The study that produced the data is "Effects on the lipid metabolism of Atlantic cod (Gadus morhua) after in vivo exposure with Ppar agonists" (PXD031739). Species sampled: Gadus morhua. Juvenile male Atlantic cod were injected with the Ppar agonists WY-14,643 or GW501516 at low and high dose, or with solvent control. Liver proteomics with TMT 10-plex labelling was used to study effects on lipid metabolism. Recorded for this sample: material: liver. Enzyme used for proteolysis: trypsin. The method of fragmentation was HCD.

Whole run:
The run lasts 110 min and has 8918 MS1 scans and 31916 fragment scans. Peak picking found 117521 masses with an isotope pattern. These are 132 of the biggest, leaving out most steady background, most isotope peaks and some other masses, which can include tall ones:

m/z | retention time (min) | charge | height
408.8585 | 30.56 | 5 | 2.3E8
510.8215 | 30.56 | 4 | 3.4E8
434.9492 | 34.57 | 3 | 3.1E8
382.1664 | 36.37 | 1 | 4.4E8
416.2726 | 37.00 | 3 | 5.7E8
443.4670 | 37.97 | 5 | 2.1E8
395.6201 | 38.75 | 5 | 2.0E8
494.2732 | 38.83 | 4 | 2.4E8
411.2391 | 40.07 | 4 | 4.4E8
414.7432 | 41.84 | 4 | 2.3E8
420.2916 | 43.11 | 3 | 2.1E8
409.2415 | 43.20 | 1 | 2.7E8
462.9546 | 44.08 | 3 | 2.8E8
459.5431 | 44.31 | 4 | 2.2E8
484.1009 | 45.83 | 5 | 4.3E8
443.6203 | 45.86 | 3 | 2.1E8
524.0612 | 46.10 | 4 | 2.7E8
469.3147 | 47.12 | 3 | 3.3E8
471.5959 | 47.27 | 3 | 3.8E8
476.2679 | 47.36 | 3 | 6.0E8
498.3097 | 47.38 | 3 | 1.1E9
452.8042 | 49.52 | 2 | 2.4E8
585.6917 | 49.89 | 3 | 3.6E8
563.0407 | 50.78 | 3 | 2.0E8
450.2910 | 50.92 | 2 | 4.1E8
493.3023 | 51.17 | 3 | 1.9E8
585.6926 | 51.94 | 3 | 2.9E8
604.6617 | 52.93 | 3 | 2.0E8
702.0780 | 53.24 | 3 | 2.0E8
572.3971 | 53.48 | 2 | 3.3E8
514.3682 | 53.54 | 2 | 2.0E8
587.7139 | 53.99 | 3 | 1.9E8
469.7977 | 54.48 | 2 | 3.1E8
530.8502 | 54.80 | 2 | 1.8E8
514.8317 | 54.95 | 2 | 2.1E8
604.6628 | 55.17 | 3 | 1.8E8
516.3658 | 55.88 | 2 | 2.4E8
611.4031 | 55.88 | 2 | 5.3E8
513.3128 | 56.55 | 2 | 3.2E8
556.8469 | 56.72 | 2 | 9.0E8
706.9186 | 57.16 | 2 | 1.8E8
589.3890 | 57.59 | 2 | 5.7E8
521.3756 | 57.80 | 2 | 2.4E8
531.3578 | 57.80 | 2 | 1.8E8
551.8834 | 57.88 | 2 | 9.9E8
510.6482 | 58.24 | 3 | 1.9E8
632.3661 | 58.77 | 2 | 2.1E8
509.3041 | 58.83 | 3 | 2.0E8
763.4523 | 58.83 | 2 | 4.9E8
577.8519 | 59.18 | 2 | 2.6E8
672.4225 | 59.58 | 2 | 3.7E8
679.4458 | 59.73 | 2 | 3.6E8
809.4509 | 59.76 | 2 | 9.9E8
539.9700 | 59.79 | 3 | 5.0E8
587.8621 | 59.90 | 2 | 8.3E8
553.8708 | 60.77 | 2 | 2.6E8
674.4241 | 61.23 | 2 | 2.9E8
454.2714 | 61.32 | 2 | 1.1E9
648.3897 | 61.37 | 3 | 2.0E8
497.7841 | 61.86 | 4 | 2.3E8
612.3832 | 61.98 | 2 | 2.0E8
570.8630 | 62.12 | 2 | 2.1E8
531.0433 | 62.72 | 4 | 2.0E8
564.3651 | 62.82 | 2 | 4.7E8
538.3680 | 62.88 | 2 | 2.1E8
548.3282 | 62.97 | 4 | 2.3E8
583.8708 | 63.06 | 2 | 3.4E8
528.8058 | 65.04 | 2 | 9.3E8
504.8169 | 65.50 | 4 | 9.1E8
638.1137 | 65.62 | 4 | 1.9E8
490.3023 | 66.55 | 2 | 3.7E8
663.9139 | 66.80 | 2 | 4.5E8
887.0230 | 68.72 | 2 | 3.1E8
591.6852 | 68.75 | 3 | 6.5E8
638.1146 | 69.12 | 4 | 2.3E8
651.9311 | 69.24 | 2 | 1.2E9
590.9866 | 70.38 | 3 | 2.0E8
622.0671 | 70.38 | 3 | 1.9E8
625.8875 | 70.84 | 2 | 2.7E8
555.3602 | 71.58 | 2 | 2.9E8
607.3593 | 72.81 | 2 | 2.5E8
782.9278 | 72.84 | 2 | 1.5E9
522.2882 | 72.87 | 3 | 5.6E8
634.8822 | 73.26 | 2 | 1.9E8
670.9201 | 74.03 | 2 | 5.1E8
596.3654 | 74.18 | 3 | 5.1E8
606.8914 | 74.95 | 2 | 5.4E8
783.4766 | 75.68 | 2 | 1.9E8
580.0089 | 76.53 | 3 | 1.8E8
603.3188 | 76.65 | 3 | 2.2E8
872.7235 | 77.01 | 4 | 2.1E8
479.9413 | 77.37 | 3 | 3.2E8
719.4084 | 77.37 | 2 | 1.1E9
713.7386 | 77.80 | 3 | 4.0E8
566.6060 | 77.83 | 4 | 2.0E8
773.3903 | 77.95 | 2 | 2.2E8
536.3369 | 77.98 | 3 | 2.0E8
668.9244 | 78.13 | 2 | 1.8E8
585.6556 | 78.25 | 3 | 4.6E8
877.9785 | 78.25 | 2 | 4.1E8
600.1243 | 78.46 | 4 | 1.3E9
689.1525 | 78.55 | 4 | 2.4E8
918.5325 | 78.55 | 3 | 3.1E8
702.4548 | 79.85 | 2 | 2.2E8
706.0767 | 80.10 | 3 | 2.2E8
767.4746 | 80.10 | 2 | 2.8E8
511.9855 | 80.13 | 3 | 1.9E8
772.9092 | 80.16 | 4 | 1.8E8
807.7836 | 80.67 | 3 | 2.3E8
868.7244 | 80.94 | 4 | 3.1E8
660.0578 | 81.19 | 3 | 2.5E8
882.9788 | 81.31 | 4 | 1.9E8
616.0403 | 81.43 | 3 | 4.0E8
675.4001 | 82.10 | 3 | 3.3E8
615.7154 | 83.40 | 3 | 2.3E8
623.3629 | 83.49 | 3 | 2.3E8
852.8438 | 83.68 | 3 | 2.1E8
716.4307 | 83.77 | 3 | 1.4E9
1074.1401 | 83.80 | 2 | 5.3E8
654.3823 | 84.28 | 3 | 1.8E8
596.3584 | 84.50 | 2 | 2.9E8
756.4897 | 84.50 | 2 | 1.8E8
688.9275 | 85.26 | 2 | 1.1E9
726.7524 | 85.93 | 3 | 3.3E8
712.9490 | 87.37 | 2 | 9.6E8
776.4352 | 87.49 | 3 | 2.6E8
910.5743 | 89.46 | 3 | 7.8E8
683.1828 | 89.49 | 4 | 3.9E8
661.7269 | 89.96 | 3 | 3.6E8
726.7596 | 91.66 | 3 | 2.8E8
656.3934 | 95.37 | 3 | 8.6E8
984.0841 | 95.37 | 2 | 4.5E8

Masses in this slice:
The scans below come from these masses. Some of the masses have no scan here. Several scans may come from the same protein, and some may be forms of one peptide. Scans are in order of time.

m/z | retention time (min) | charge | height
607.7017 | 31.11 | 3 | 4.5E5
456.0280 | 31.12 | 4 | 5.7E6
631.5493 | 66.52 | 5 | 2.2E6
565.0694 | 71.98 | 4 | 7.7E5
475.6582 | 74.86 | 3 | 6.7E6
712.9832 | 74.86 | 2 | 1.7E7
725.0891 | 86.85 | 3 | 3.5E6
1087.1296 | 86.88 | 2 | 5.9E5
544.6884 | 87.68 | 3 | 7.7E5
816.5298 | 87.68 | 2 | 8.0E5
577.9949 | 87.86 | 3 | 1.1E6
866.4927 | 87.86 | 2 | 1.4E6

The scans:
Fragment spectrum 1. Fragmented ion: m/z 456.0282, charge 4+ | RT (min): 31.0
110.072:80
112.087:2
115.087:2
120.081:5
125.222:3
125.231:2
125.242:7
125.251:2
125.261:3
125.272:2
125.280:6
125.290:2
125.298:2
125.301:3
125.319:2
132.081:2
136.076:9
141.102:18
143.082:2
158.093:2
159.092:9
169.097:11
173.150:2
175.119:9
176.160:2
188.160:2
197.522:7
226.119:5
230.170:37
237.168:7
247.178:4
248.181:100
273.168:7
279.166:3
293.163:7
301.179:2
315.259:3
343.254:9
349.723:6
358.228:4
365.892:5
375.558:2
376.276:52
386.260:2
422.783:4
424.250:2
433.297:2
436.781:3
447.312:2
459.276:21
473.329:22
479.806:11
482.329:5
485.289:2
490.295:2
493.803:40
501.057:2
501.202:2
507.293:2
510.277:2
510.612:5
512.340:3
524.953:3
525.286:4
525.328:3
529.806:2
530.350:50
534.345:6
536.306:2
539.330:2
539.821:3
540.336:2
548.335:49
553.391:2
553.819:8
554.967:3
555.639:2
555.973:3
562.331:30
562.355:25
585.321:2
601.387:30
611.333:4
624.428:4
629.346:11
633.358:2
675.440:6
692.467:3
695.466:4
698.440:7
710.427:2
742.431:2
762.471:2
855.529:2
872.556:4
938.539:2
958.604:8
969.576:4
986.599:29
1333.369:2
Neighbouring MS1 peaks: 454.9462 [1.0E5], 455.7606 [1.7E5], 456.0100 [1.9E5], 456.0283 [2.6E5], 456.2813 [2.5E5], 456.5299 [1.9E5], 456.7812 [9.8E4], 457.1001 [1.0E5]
Best match: (+229.16)-LRPLYNHPAGPK(+229.16), confident, 99%
Fragment assignments: 376.276 [y1], 473.329 [y2], 237.168 [y2(2+)], 530.350 [y3], 601.387 [y4], 698.440 [y5], 349.723 [y5(2+)], 343.254 [b1], 872.556 [b5], 436.781 [b5(2+)], 986.599 [b6], 493.803 [b6(2+)], 562.331 [b7(2+)], 512.340 [y3-H2O], 482.329 [b2-NH3], 692.467 [b4-NH3], 855.529 [b5-NH3], 969.576 [b6-NH3], 485.289 [b6-NH3(2+)], 553.819 [b7-NH3(2+)], 315.259 [a1], 958.604 [a6], 141.102 [internal PA-CO], 169.097 [internal PA], 226.119 [internal PAG], 110.072 [immonium H], 112.087 [immonium R-NH3], 136.076 [immonium Y], 230.170 [whole tag]

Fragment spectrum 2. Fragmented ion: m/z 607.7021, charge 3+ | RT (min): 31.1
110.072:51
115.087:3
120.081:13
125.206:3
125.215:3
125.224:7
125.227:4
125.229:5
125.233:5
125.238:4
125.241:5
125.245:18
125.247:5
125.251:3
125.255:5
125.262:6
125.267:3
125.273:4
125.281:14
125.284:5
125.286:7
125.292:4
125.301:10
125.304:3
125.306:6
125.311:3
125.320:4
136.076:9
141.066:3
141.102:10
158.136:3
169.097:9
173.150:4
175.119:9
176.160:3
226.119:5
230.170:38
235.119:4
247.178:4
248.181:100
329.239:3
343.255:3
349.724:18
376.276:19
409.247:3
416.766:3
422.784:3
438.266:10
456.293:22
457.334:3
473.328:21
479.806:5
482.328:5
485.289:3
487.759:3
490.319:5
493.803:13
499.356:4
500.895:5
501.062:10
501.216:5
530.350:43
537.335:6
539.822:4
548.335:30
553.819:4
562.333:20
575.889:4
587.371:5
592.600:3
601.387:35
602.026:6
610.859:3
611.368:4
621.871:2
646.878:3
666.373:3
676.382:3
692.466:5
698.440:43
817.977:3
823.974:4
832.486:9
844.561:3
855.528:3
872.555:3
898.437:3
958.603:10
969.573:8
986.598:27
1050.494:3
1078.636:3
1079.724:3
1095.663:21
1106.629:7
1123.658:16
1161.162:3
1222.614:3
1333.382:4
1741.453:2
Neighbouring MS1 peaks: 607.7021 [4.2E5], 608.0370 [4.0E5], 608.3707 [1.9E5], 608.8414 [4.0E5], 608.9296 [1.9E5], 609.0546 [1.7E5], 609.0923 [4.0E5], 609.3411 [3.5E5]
The same neutral mass as scan 1, at another charge and at about the same time. The peaks in common include scan 1's b6(2+), b7(2+), y1, y2, y3, y4, y5 and y5(2+).
Best match: (+229.16)-LRPLYNHPAGPK(+229.16), confident, 99%
Fragment assignments: 376.276 [y1], 473.328 [y2], 530.350 [y3], 601.387 [y4], 698.440 [y5], 349.724 [y5(2+)], 343.255 [b1], 499.356 [b2], 872.555 [b5], 986.598 [b6], 493.803 [b6(2+)], 1123.658 [b7], 562.333 [b7(2+)], 610.859 [b8(2+)], 482.328 [b2-NH3], 692.466 [b4-NH3], 855.528 [b5-NH3], 969.573 [b6-NH3], 485.289 [b6-NH3(2+)], 1106.629 [b7-NH3], 553.819 [b7-NH3(2+)], 666.373 [b10-NH3(2+)], 844.561 [a5], 958.603 [a6], 1095.663 [a7], 602.026 [parent-NH3(3+)], 141.102 [internal PA-CO], 169.097 [internal PA], 226.119 [internal PAG], 235.119 [internal HP], 110.072 [immonium H], 136.076 [immonium Y], 230.170 [whole tag]

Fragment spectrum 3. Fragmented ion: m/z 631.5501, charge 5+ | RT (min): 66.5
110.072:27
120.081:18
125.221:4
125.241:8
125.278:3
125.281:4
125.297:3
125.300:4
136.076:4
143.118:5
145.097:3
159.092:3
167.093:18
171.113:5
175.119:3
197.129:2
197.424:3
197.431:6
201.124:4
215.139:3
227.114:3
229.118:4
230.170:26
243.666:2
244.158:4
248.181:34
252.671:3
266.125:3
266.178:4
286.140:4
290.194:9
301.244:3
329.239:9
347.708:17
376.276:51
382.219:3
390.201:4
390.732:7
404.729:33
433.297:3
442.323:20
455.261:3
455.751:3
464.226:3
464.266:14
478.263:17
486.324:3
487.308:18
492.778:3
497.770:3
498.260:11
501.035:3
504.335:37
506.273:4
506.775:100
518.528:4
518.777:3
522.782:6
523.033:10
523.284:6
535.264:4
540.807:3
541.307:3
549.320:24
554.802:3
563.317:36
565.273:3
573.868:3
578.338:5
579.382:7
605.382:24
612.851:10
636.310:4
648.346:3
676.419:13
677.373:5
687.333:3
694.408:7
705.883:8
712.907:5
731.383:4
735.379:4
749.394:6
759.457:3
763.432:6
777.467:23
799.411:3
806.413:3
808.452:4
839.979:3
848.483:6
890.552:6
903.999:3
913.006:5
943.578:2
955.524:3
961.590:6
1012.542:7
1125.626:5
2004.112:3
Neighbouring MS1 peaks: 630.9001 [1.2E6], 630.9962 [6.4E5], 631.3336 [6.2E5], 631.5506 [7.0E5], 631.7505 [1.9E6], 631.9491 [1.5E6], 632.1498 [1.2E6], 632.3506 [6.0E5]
Best match: unassigned

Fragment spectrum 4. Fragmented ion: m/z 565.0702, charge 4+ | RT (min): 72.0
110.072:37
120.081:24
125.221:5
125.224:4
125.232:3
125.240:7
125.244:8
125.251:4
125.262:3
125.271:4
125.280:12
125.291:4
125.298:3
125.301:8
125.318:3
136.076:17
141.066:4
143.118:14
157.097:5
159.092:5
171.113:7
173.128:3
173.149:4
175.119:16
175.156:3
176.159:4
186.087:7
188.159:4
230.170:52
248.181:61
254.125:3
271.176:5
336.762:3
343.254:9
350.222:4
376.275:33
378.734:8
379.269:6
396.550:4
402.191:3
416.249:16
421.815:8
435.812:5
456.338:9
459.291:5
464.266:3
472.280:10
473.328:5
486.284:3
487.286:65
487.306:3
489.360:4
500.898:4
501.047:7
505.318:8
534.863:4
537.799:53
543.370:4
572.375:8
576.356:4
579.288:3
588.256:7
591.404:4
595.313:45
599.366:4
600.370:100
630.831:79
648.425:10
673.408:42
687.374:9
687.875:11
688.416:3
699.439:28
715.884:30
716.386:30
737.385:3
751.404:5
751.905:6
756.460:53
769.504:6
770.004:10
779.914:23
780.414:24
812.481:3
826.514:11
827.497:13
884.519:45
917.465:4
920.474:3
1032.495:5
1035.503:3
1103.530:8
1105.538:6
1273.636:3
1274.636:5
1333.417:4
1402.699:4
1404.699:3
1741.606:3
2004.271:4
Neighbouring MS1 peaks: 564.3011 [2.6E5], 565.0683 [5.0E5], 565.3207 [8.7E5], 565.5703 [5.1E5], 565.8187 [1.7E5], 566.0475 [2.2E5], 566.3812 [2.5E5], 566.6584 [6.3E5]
Best match: (+229.16)-WALVGAGLADMNRPAEK(+229.16), confident, 99%
Fragment assignments: 376.275 [y1], 505.318 [y2], 576.356 [y3], 673.408 [y4], 472.280 [y6(2+)], 537.799 [y7(2+)], 595.313 [y8(2+)], 630.831 [y9(2+)], 687.374 [y10(2+)], 715.884 [y11(2+)], 751.404 [y12(2+)], 779.914 [y13(2+)], 416.249 [b1], 487.286 [b2], 600.370 [b3], 699.439 [b4], 756.460 [b5], 827.497 [b6], 884.519 [b7], 487.306 [y2-H2O], 812.481 [y5-NH3], 459.291 [a2], 572.375 [a3], 143.118 [internal GL-CO], 157.097 [internal VG], 171.113 [internal GL], 186.087 [internal GAG], 402.191 [internal MNR], 159.092 [immonium W], 230.170 [whole tag], 687.875 [y10(2+) isotope], 716.386 [y11(2+) isotope], 751.905 [y12(2+) isotope], 780.414 [y13(2+) isotope]

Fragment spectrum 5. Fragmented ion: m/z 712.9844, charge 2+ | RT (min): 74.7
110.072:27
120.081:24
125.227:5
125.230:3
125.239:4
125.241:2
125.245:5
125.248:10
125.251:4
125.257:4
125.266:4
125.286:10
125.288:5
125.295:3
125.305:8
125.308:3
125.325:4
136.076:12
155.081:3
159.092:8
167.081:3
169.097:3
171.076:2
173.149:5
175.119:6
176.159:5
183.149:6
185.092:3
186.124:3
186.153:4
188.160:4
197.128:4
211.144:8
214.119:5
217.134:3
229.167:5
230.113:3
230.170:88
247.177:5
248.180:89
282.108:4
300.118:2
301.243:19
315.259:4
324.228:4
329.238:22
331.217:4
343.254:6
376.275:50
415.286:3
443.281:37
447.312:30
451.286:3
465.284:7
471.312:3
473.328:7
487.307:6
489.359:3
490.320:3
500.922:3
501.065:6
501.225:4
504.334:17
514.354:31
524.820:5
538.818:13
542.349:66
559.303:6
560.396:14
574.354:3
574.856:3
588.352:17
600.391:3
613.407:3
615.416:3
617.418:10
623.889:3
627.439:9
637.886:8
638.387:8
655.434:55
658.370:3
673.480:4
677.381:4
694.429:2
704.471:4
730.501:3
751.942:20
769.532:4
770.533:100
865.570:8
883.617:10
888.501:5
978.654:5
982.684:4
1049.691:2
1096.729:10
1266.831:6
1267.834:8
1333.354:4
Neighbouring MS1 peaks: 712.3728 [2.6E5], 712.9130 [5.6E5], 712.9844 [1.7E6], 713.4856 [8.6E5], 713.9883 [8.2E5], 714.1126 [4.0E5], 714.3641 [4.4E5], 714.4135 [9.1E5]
Best match: (+229.16)-VNVIPLIAK(+229.16), confident, 99%
Fragment assignments: 376.275 [y1], 447.312 [y2], 560.396 [y3], 673.480 [y4], 770.533 [y5], 883.617 [y6], 982.684 [y7], 1096.729 [y8], 329.238 [b1], 443.281 [b2], 542.349 [b3], 655.434 [b4], 865.570 [b6], 978.654 [b7], 1049.691 [b8], 301.243 [a1], 415.286 [a2], 514.354 [a3], 627.439 [a4], 704.471 [parent-NH3(2+)], 183.149 [internal IP-CO], 186.124 [internal NV-CO], 211.144 [internal IP], 214.119 [internal NV], 324.228 [internal IPL], 230.170 [whole tag]

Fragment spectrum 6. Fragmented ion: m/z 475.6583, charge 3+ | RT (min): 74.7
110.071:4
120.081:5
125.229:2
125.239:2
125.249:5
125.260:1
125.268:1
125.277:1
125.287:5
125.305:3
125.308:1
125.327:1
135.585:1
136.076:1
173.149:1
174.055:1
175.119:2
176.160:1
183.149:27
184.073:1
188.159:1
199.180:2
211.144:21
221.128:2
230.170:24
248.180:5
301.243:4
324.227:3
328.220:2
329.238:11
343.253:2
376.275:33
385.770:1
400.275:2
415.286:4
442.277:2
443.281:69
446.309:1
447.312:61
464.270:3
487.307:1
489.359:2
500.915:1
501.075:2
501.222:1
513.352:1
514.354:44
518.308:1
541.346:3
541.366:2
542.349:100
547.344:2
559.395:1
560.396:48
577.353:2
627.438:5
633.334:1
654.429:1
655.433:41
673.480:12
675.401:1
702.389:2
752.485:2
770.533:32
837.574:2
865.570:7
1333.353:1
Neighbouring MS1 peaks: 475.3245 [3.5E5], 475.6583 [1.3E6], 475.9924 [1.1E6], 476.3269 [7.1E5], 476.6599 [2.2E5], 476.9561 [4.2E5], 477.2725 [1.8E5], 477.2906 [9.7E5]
Same neutral mass as scan 5, at another charge and at about the same time. Shared peaks include scan 5's b3, b4, b6, y1, y2, y3, y4 and y5.
Best match: (+229.16)-VNVIPLIAK(+229.16), confident, 99%
Fragment assignments: 376.275 [y1], 447.312 [y2], 560.396 [y3], 673.480 [y4], 770.533 [y5], 385.770 [y5(2+)], 329.238 [b1], 443.281 [b2], 542.349 [b3], 655.433 [b4], 752.485 [b5], 865.570 [b6], 301.243 [a1], 415.286 [a2], 514.354 [a3], 627.438 [a4], 837.574 [a6], 183.149 [internal IP-CO], 211.144 [internal IP], 324.227 [internal IPL], 230.170 [whole tag]

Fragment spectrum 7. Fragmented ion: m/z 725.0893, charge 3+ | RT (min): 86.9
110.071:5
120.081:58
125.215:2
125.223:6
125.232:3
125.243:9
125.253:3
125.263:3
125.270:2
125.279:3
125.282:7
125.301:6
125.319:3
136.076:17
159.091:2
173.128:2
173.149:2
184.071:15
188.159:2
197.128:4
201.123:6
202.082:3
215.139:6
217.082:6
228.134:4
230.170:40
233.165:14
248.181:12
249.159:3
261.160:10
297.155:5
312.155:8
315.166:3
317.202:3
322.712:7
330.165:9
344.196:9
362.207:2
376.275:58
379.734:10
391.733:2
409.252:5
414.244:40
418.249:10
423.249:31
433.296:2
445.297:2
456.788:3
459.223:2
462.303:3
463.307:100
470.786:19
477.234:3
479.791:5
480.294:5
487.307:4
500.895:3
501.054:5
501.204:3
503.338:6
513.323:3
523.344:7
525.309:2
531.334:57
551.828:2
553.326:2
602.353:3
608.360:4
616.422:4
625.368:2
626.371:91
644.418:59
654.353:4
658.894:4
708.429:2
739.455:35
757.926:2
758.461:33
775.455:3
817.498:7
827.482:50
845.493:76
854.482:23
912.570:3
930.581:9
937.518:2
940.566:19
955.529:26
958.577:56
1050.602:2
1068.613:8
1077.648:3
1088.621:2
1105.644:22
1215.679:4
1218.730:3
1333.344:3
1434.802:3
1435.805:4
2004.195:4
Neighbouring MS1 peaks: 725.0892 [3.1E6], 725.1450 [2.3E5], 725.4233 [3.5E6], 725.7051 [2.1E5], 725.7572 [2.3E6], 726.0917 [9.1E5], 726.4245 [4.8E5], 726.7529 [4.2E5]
Best match: (+229.16)-STLINSLFLTDLYSK(+229.16), confident, 99%
Fragment assignments: 376.275 [y1], 463.307 [y2], 626.371 [y3], 739.455 [y4], 854.482 [y5], 955.529 [y6], 1068.613 [y7], 1215.679 [y8], 317.202 [b1], 418.249 [b2], 531.334 [b3], 644.418 [b4], 758.461 [b5], 845.493 [b6], 958.577 [b7], 1105.644 [b8], 1218.730 [b9], 1434.802 [b11], 445.297 [y2-H2O], 608.360 [y3-H2O], 937.518 [y6-H2O], 1050.602 [y7-H2O], 513.323 [b3-H2O], 827.482 [b6-H2O], 940.566 [b7-H2O], 1088.621 [b8-NH3], 503.338 [a3], 616.422 [a4], 817.498 [a6], 930.581 [a7], 1077.648 [a8], 173.128 [internal SL-CO], 184.071 [internal NS-H2O], 197.128 [internal TL-H2O], 201.123 [internal SL], 202.082 [internal NS], 215.139 [internal TL], 217.082 [internal TD], 228.134 [internal IN], 233.165 [internal LF-CO], 261.160 [internal LF], 297.155 [internal INS-H2O], 312.155 [internal LTD-H2O], 315.166 [internal INS], 330.165 [internal LTD], 344.196 [internal FLT-H2O], 362.207 [internal FLT], 477.234 [internal FLTD], 120.081 [immonium F], 136.076 [immonium Y], 230.170 [whole tag], 1435.805 [b11 isotope]

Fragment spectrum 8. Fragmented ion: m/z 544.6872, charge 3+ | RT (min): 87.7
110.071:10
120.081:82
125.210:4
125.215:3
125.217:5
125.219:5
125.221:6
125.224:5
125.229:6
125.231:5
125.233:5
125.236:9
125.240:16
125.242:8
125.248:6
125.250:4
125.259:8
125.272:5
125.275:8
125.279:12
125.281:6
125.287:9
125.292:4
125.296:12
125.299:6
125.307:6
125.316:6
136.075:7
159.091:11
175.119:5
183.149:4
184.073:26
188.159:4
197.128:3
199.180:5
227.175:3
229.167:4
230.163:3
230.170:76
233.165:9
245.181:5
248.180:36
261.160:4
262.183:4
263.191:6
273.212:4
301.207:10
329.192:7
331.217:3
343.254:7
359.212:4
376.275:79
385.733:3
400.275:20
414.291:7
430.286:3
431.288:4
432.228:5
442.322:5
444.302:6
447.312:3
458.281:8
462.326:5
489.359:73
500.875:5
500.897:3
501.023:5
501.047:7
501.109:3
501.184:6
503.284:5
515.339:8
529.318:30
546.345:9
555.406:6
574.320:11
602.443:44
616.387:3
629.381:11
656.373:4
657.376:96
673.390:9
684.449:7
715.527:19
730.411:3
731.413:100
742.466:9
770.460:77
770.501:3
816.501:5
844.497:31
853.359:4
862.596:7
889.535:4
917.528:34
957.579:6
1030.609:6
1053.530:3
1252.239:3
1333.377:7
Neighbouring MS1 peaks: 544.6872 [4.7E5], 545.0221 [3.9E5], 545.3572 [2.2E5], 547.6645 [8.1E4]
Best match: (+229.16)-AVEQIFLLLK(+229.16), confident, 99%
Fragment assignments: 376.275 [y1], 489.359 [y2], 245.181 [y2(2+)], 602.443 [y3], 715.527 [y4], 862.596 [y5], 301.207 [b1], 400.275 [b2], 529.318 [b3], 657.376 [b4], 770.460 [b5], 917.528 [b6], 1030.609 [b7], 273.212 [a1], 629.381 [a4], 742.466 [a5], 889.535 [a6], 199.180 [internal LL-CO], 227.175 [internal LL], 233.165 [internal IF-CO], 261.160 [internal IF], 120.081 [immonium F], 230.170 [whole tag]

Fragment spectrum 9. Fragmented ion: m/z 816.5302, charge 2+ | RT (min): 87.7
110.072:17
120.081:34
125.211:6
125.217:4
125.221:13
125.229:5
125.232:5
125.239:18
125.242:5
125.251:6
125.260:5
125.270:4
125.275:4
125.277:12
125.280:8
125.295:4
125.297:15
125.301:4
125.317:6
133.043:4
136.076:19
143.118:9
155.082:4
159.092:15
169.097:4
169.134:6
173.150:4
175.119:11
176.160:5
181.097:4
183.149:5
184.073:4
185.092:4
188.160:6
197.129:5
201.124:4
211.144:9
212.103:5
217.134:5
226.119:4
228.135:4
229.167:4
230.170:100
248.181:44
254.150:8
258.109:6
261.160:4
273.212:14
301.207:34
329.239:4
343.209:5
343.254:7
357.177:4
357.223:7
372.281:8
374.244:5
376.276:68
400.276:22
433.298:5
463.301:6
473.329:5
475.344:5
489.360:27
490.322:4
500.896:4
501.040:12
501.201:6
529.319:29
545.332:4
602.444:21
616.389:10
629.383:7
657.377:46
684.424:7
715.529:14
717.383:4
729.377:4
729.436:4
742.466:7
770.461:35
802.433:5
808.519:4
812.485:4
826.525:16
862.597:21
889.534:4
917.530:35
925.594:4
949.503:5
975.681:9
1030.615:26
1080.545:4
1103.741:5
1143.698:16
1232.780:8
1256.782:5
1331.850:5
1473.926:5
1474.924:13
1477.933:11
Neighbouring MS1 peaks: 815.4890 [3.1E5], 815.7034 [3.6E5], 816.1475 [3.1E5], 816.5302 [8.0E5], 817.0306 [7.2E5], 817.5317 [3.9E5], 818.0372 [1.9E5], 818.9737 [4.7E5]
The same neutral mass as scan 8, in a different charge state and at about the same time. Recurring here: scan 8's b5, b6, b7, y1, y2, y3, y4 and y5.
Best match: (+229.16)-AVEQIFLLLK(+229.16), confident, 99%
Fragment assignments: 376.276 [y1], 489.360 [y2], 602.444 [y3], 715.529 [y4], 862.597 [y5], 975.681 [y6], 1103.741 [y7], 1232.780 [y8], 1331.850 [y9], 301.207 [b1], 400.276 [b2], 529.319 [b3], 657.377 [b4], 770.461 [b5], 917.530 [b6], 1030.615 [b7], 1143.698 [b8], 1256.782 [b9], 273.212 [a1], 372.281 [a2], 629.383 [a4], 742.466 [a5], 889.534 [a6], 258.109 [internal EQ], 261.160 [internal IF], 357.177 [internal VEQ], 374.244 [internal IFL], 120.081 [immonium F], 230.170 [whole tag]

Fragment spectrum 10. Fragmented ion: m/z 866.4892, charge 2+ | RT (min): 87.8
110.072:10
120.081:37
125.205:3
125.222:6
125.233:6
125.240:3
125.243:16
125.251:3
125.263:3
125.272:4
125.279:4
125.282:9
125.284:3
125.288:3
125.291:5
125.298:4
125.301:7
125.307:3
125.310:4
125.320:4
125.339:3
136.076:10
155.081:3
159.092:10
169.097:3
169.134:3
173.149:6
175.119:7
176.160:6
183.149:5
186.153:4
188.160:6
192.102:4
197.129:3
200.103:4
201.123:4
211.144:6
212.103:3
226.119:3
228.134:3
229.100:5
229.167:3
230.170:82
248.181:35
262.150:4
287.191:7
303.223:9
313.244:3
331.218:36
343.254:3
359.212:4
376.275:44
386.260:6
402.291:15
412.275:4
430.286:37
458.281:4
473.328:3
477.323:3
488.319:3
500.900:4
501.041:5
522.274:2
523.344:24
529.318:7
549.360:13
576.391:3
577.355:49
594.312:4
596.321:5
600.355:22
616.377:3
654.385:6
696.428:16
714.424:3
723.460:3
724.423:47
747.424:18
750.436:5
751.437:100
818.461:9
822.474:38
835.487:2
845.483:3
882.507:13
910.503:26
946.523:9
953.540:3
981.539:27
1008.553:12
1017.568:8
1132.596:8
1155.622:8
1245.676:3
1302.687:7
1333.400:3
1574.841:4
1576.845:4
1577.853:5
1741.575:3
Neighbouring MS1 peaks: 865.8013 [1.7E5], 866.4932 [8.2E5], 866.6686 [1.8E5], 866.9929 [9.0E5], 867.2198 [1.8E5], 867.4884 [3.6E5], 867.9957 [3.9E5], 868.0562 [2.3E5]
Best match: (+229.16)-TVFFWAPMFK(+229.16), confident, 99%
Fragment assignments: 376.275 [y1], 523.344 [y2], 654.385 [y3], 751.437 [y4], 822.474 [y5], 1008.553 [y6], 1155.622 [y7], 1302.687 [y8], 331.218 [b1], 430.286 [b2], 577.355 [b3], 724.423 [b4], 910.503 [b5], 981.539 [b6], 412.275 [b2-H2O], 303.223 [a1], 402.291 [a2], 549.360 [a3], 696.428 [a4], 882.507 [a5], 953.540 [a6], 169.097 [internal AP], 229.100 [internal PM], 120.081 [immonium F], 159.092 [immonium W], 230.170 [whole tag]

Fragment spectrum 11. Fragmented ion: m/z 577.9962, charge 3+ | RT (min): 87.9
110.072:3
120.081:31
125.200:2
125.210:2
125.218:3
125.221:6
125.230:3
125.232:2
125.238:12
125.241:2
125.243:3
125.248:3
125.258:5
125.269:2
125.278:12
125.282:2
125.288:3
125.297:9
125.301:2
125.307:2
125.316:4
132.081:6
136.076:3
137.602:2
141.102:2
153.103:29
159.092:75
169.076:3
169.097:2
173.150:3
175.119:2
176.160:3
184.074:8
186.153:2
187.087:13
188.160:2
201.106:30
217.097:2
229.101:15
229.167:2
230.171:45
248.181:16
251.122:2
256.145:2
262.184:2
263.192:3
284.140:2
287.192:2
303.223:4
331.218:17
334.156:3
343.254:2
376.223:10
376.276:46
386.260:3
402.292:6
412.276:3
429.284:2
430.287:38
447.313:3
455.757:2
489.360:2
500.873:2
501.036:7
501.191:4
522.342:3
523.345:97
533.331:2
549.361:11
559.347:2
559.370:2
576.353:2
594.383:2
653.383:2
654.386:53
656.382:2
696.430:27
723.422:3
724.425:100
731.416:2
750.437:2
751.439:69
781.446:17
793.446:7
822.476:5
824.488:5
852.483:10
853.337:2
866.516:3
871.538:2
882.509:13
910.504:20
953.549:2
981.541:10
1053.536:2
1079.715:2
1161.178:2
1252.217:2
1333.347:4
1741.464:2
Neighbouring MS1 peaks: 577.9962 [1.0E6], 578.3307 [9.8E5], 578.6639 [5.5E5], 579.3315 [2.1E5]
Same neutral mass as scan 10, in a different charge state and at about the same time. Shared peaks include that scan's b4, b5, b6, y1, y2, y3, y4 and y5.
Best match: (+229.16)-TVFFWAPMFK(+229.16), confident, 99%
Fragment assignments: 376.276 [y1], 523.345 [y2], 654.386 [y3], 751.439 [y4], 376.223 [y4(2+)], 822.476 [y5], 331.218 [b1], 430.287 [b2], 724.425 [b4], 910.504 [b5], 981.541 [b6], 412.276 [b2-H2O], 559.347 [b3-H2O], 303.223 [a1], 402.292 [a2], 549.361 [a3], 696.430 [a4], 882.509 [a5], 953.549 [a6], 141.102 [internal AP-CO], 169.097 [internal AP], 201.106 [internal PM-CO], 229.101 [internal PM], 334.156 [internal FW], 120.081 [immonium F], 159.092 [immonium W], 230.171 [whole tag]

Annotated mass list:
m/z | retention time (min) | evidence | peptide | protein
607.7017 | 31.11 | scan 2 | (+229.16)-LRPLYNHPAGPK(+229.16) | MPC2
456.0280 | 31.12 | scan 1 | (+229.16)-LRPLYNHPAGPK(+229.16) | MPC2
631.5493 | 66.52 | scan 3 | unknown | -
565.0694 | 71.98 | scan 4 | (+229.16)-WALVGAGLADMNRPAEK(+229.16) | MPC2
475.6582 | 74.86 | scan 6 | (+229.16)-VNVIPLIAK(+229.16) | Septin (A0A8C5ALG8)
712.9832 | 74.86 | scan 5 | (+229.16)-VNVIPLIAK(+229.16) | Septin (A0A8C5ALG8)
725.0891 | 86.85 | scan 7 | (+229.16)-STLINSLFLTDLYSK(+229.16) | Septin (A0A8C5ALG8)
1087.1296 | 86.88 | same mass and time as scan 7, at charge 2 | (+229.16)-STLINSLFLTDLYSK(+229.16) | Septin (A0A8C5ALG8)
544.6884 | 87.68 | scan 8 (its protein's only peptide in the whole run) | (+229.16)-AVEQIFLLLK(+229.16) | Sacsin-like (A0A8C4ZJH1) (rests on one peptide)
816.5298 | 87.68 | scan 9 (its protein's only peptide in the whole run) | (+229.16)-AVEQIFLLLK(+229.16) | Sacsin-like (A0A8C4ZJH1) (rests on one peptide)
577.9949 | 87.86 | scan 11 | (+229.16)-TVFFWAPMFK(+229.16) | MPC2
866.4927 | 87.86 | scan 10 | (+229.16)-TVFFWAPMFK(+229.16) | MPC2

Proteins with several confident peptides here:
- Scans 1, 2, 4, 10 and 11: 3 peptides of Mitochondrial pyruvate carrier (MPC2, A0A8C4Z0R0). These scans cover residues 23-61 of its 137 residues.
- Scans 5, 6 and 7: 2 peptides of Septin (LOC115550559, A0A8C5ALG8). These scans cover residues 88-102 and 211-219 of its 463 residues.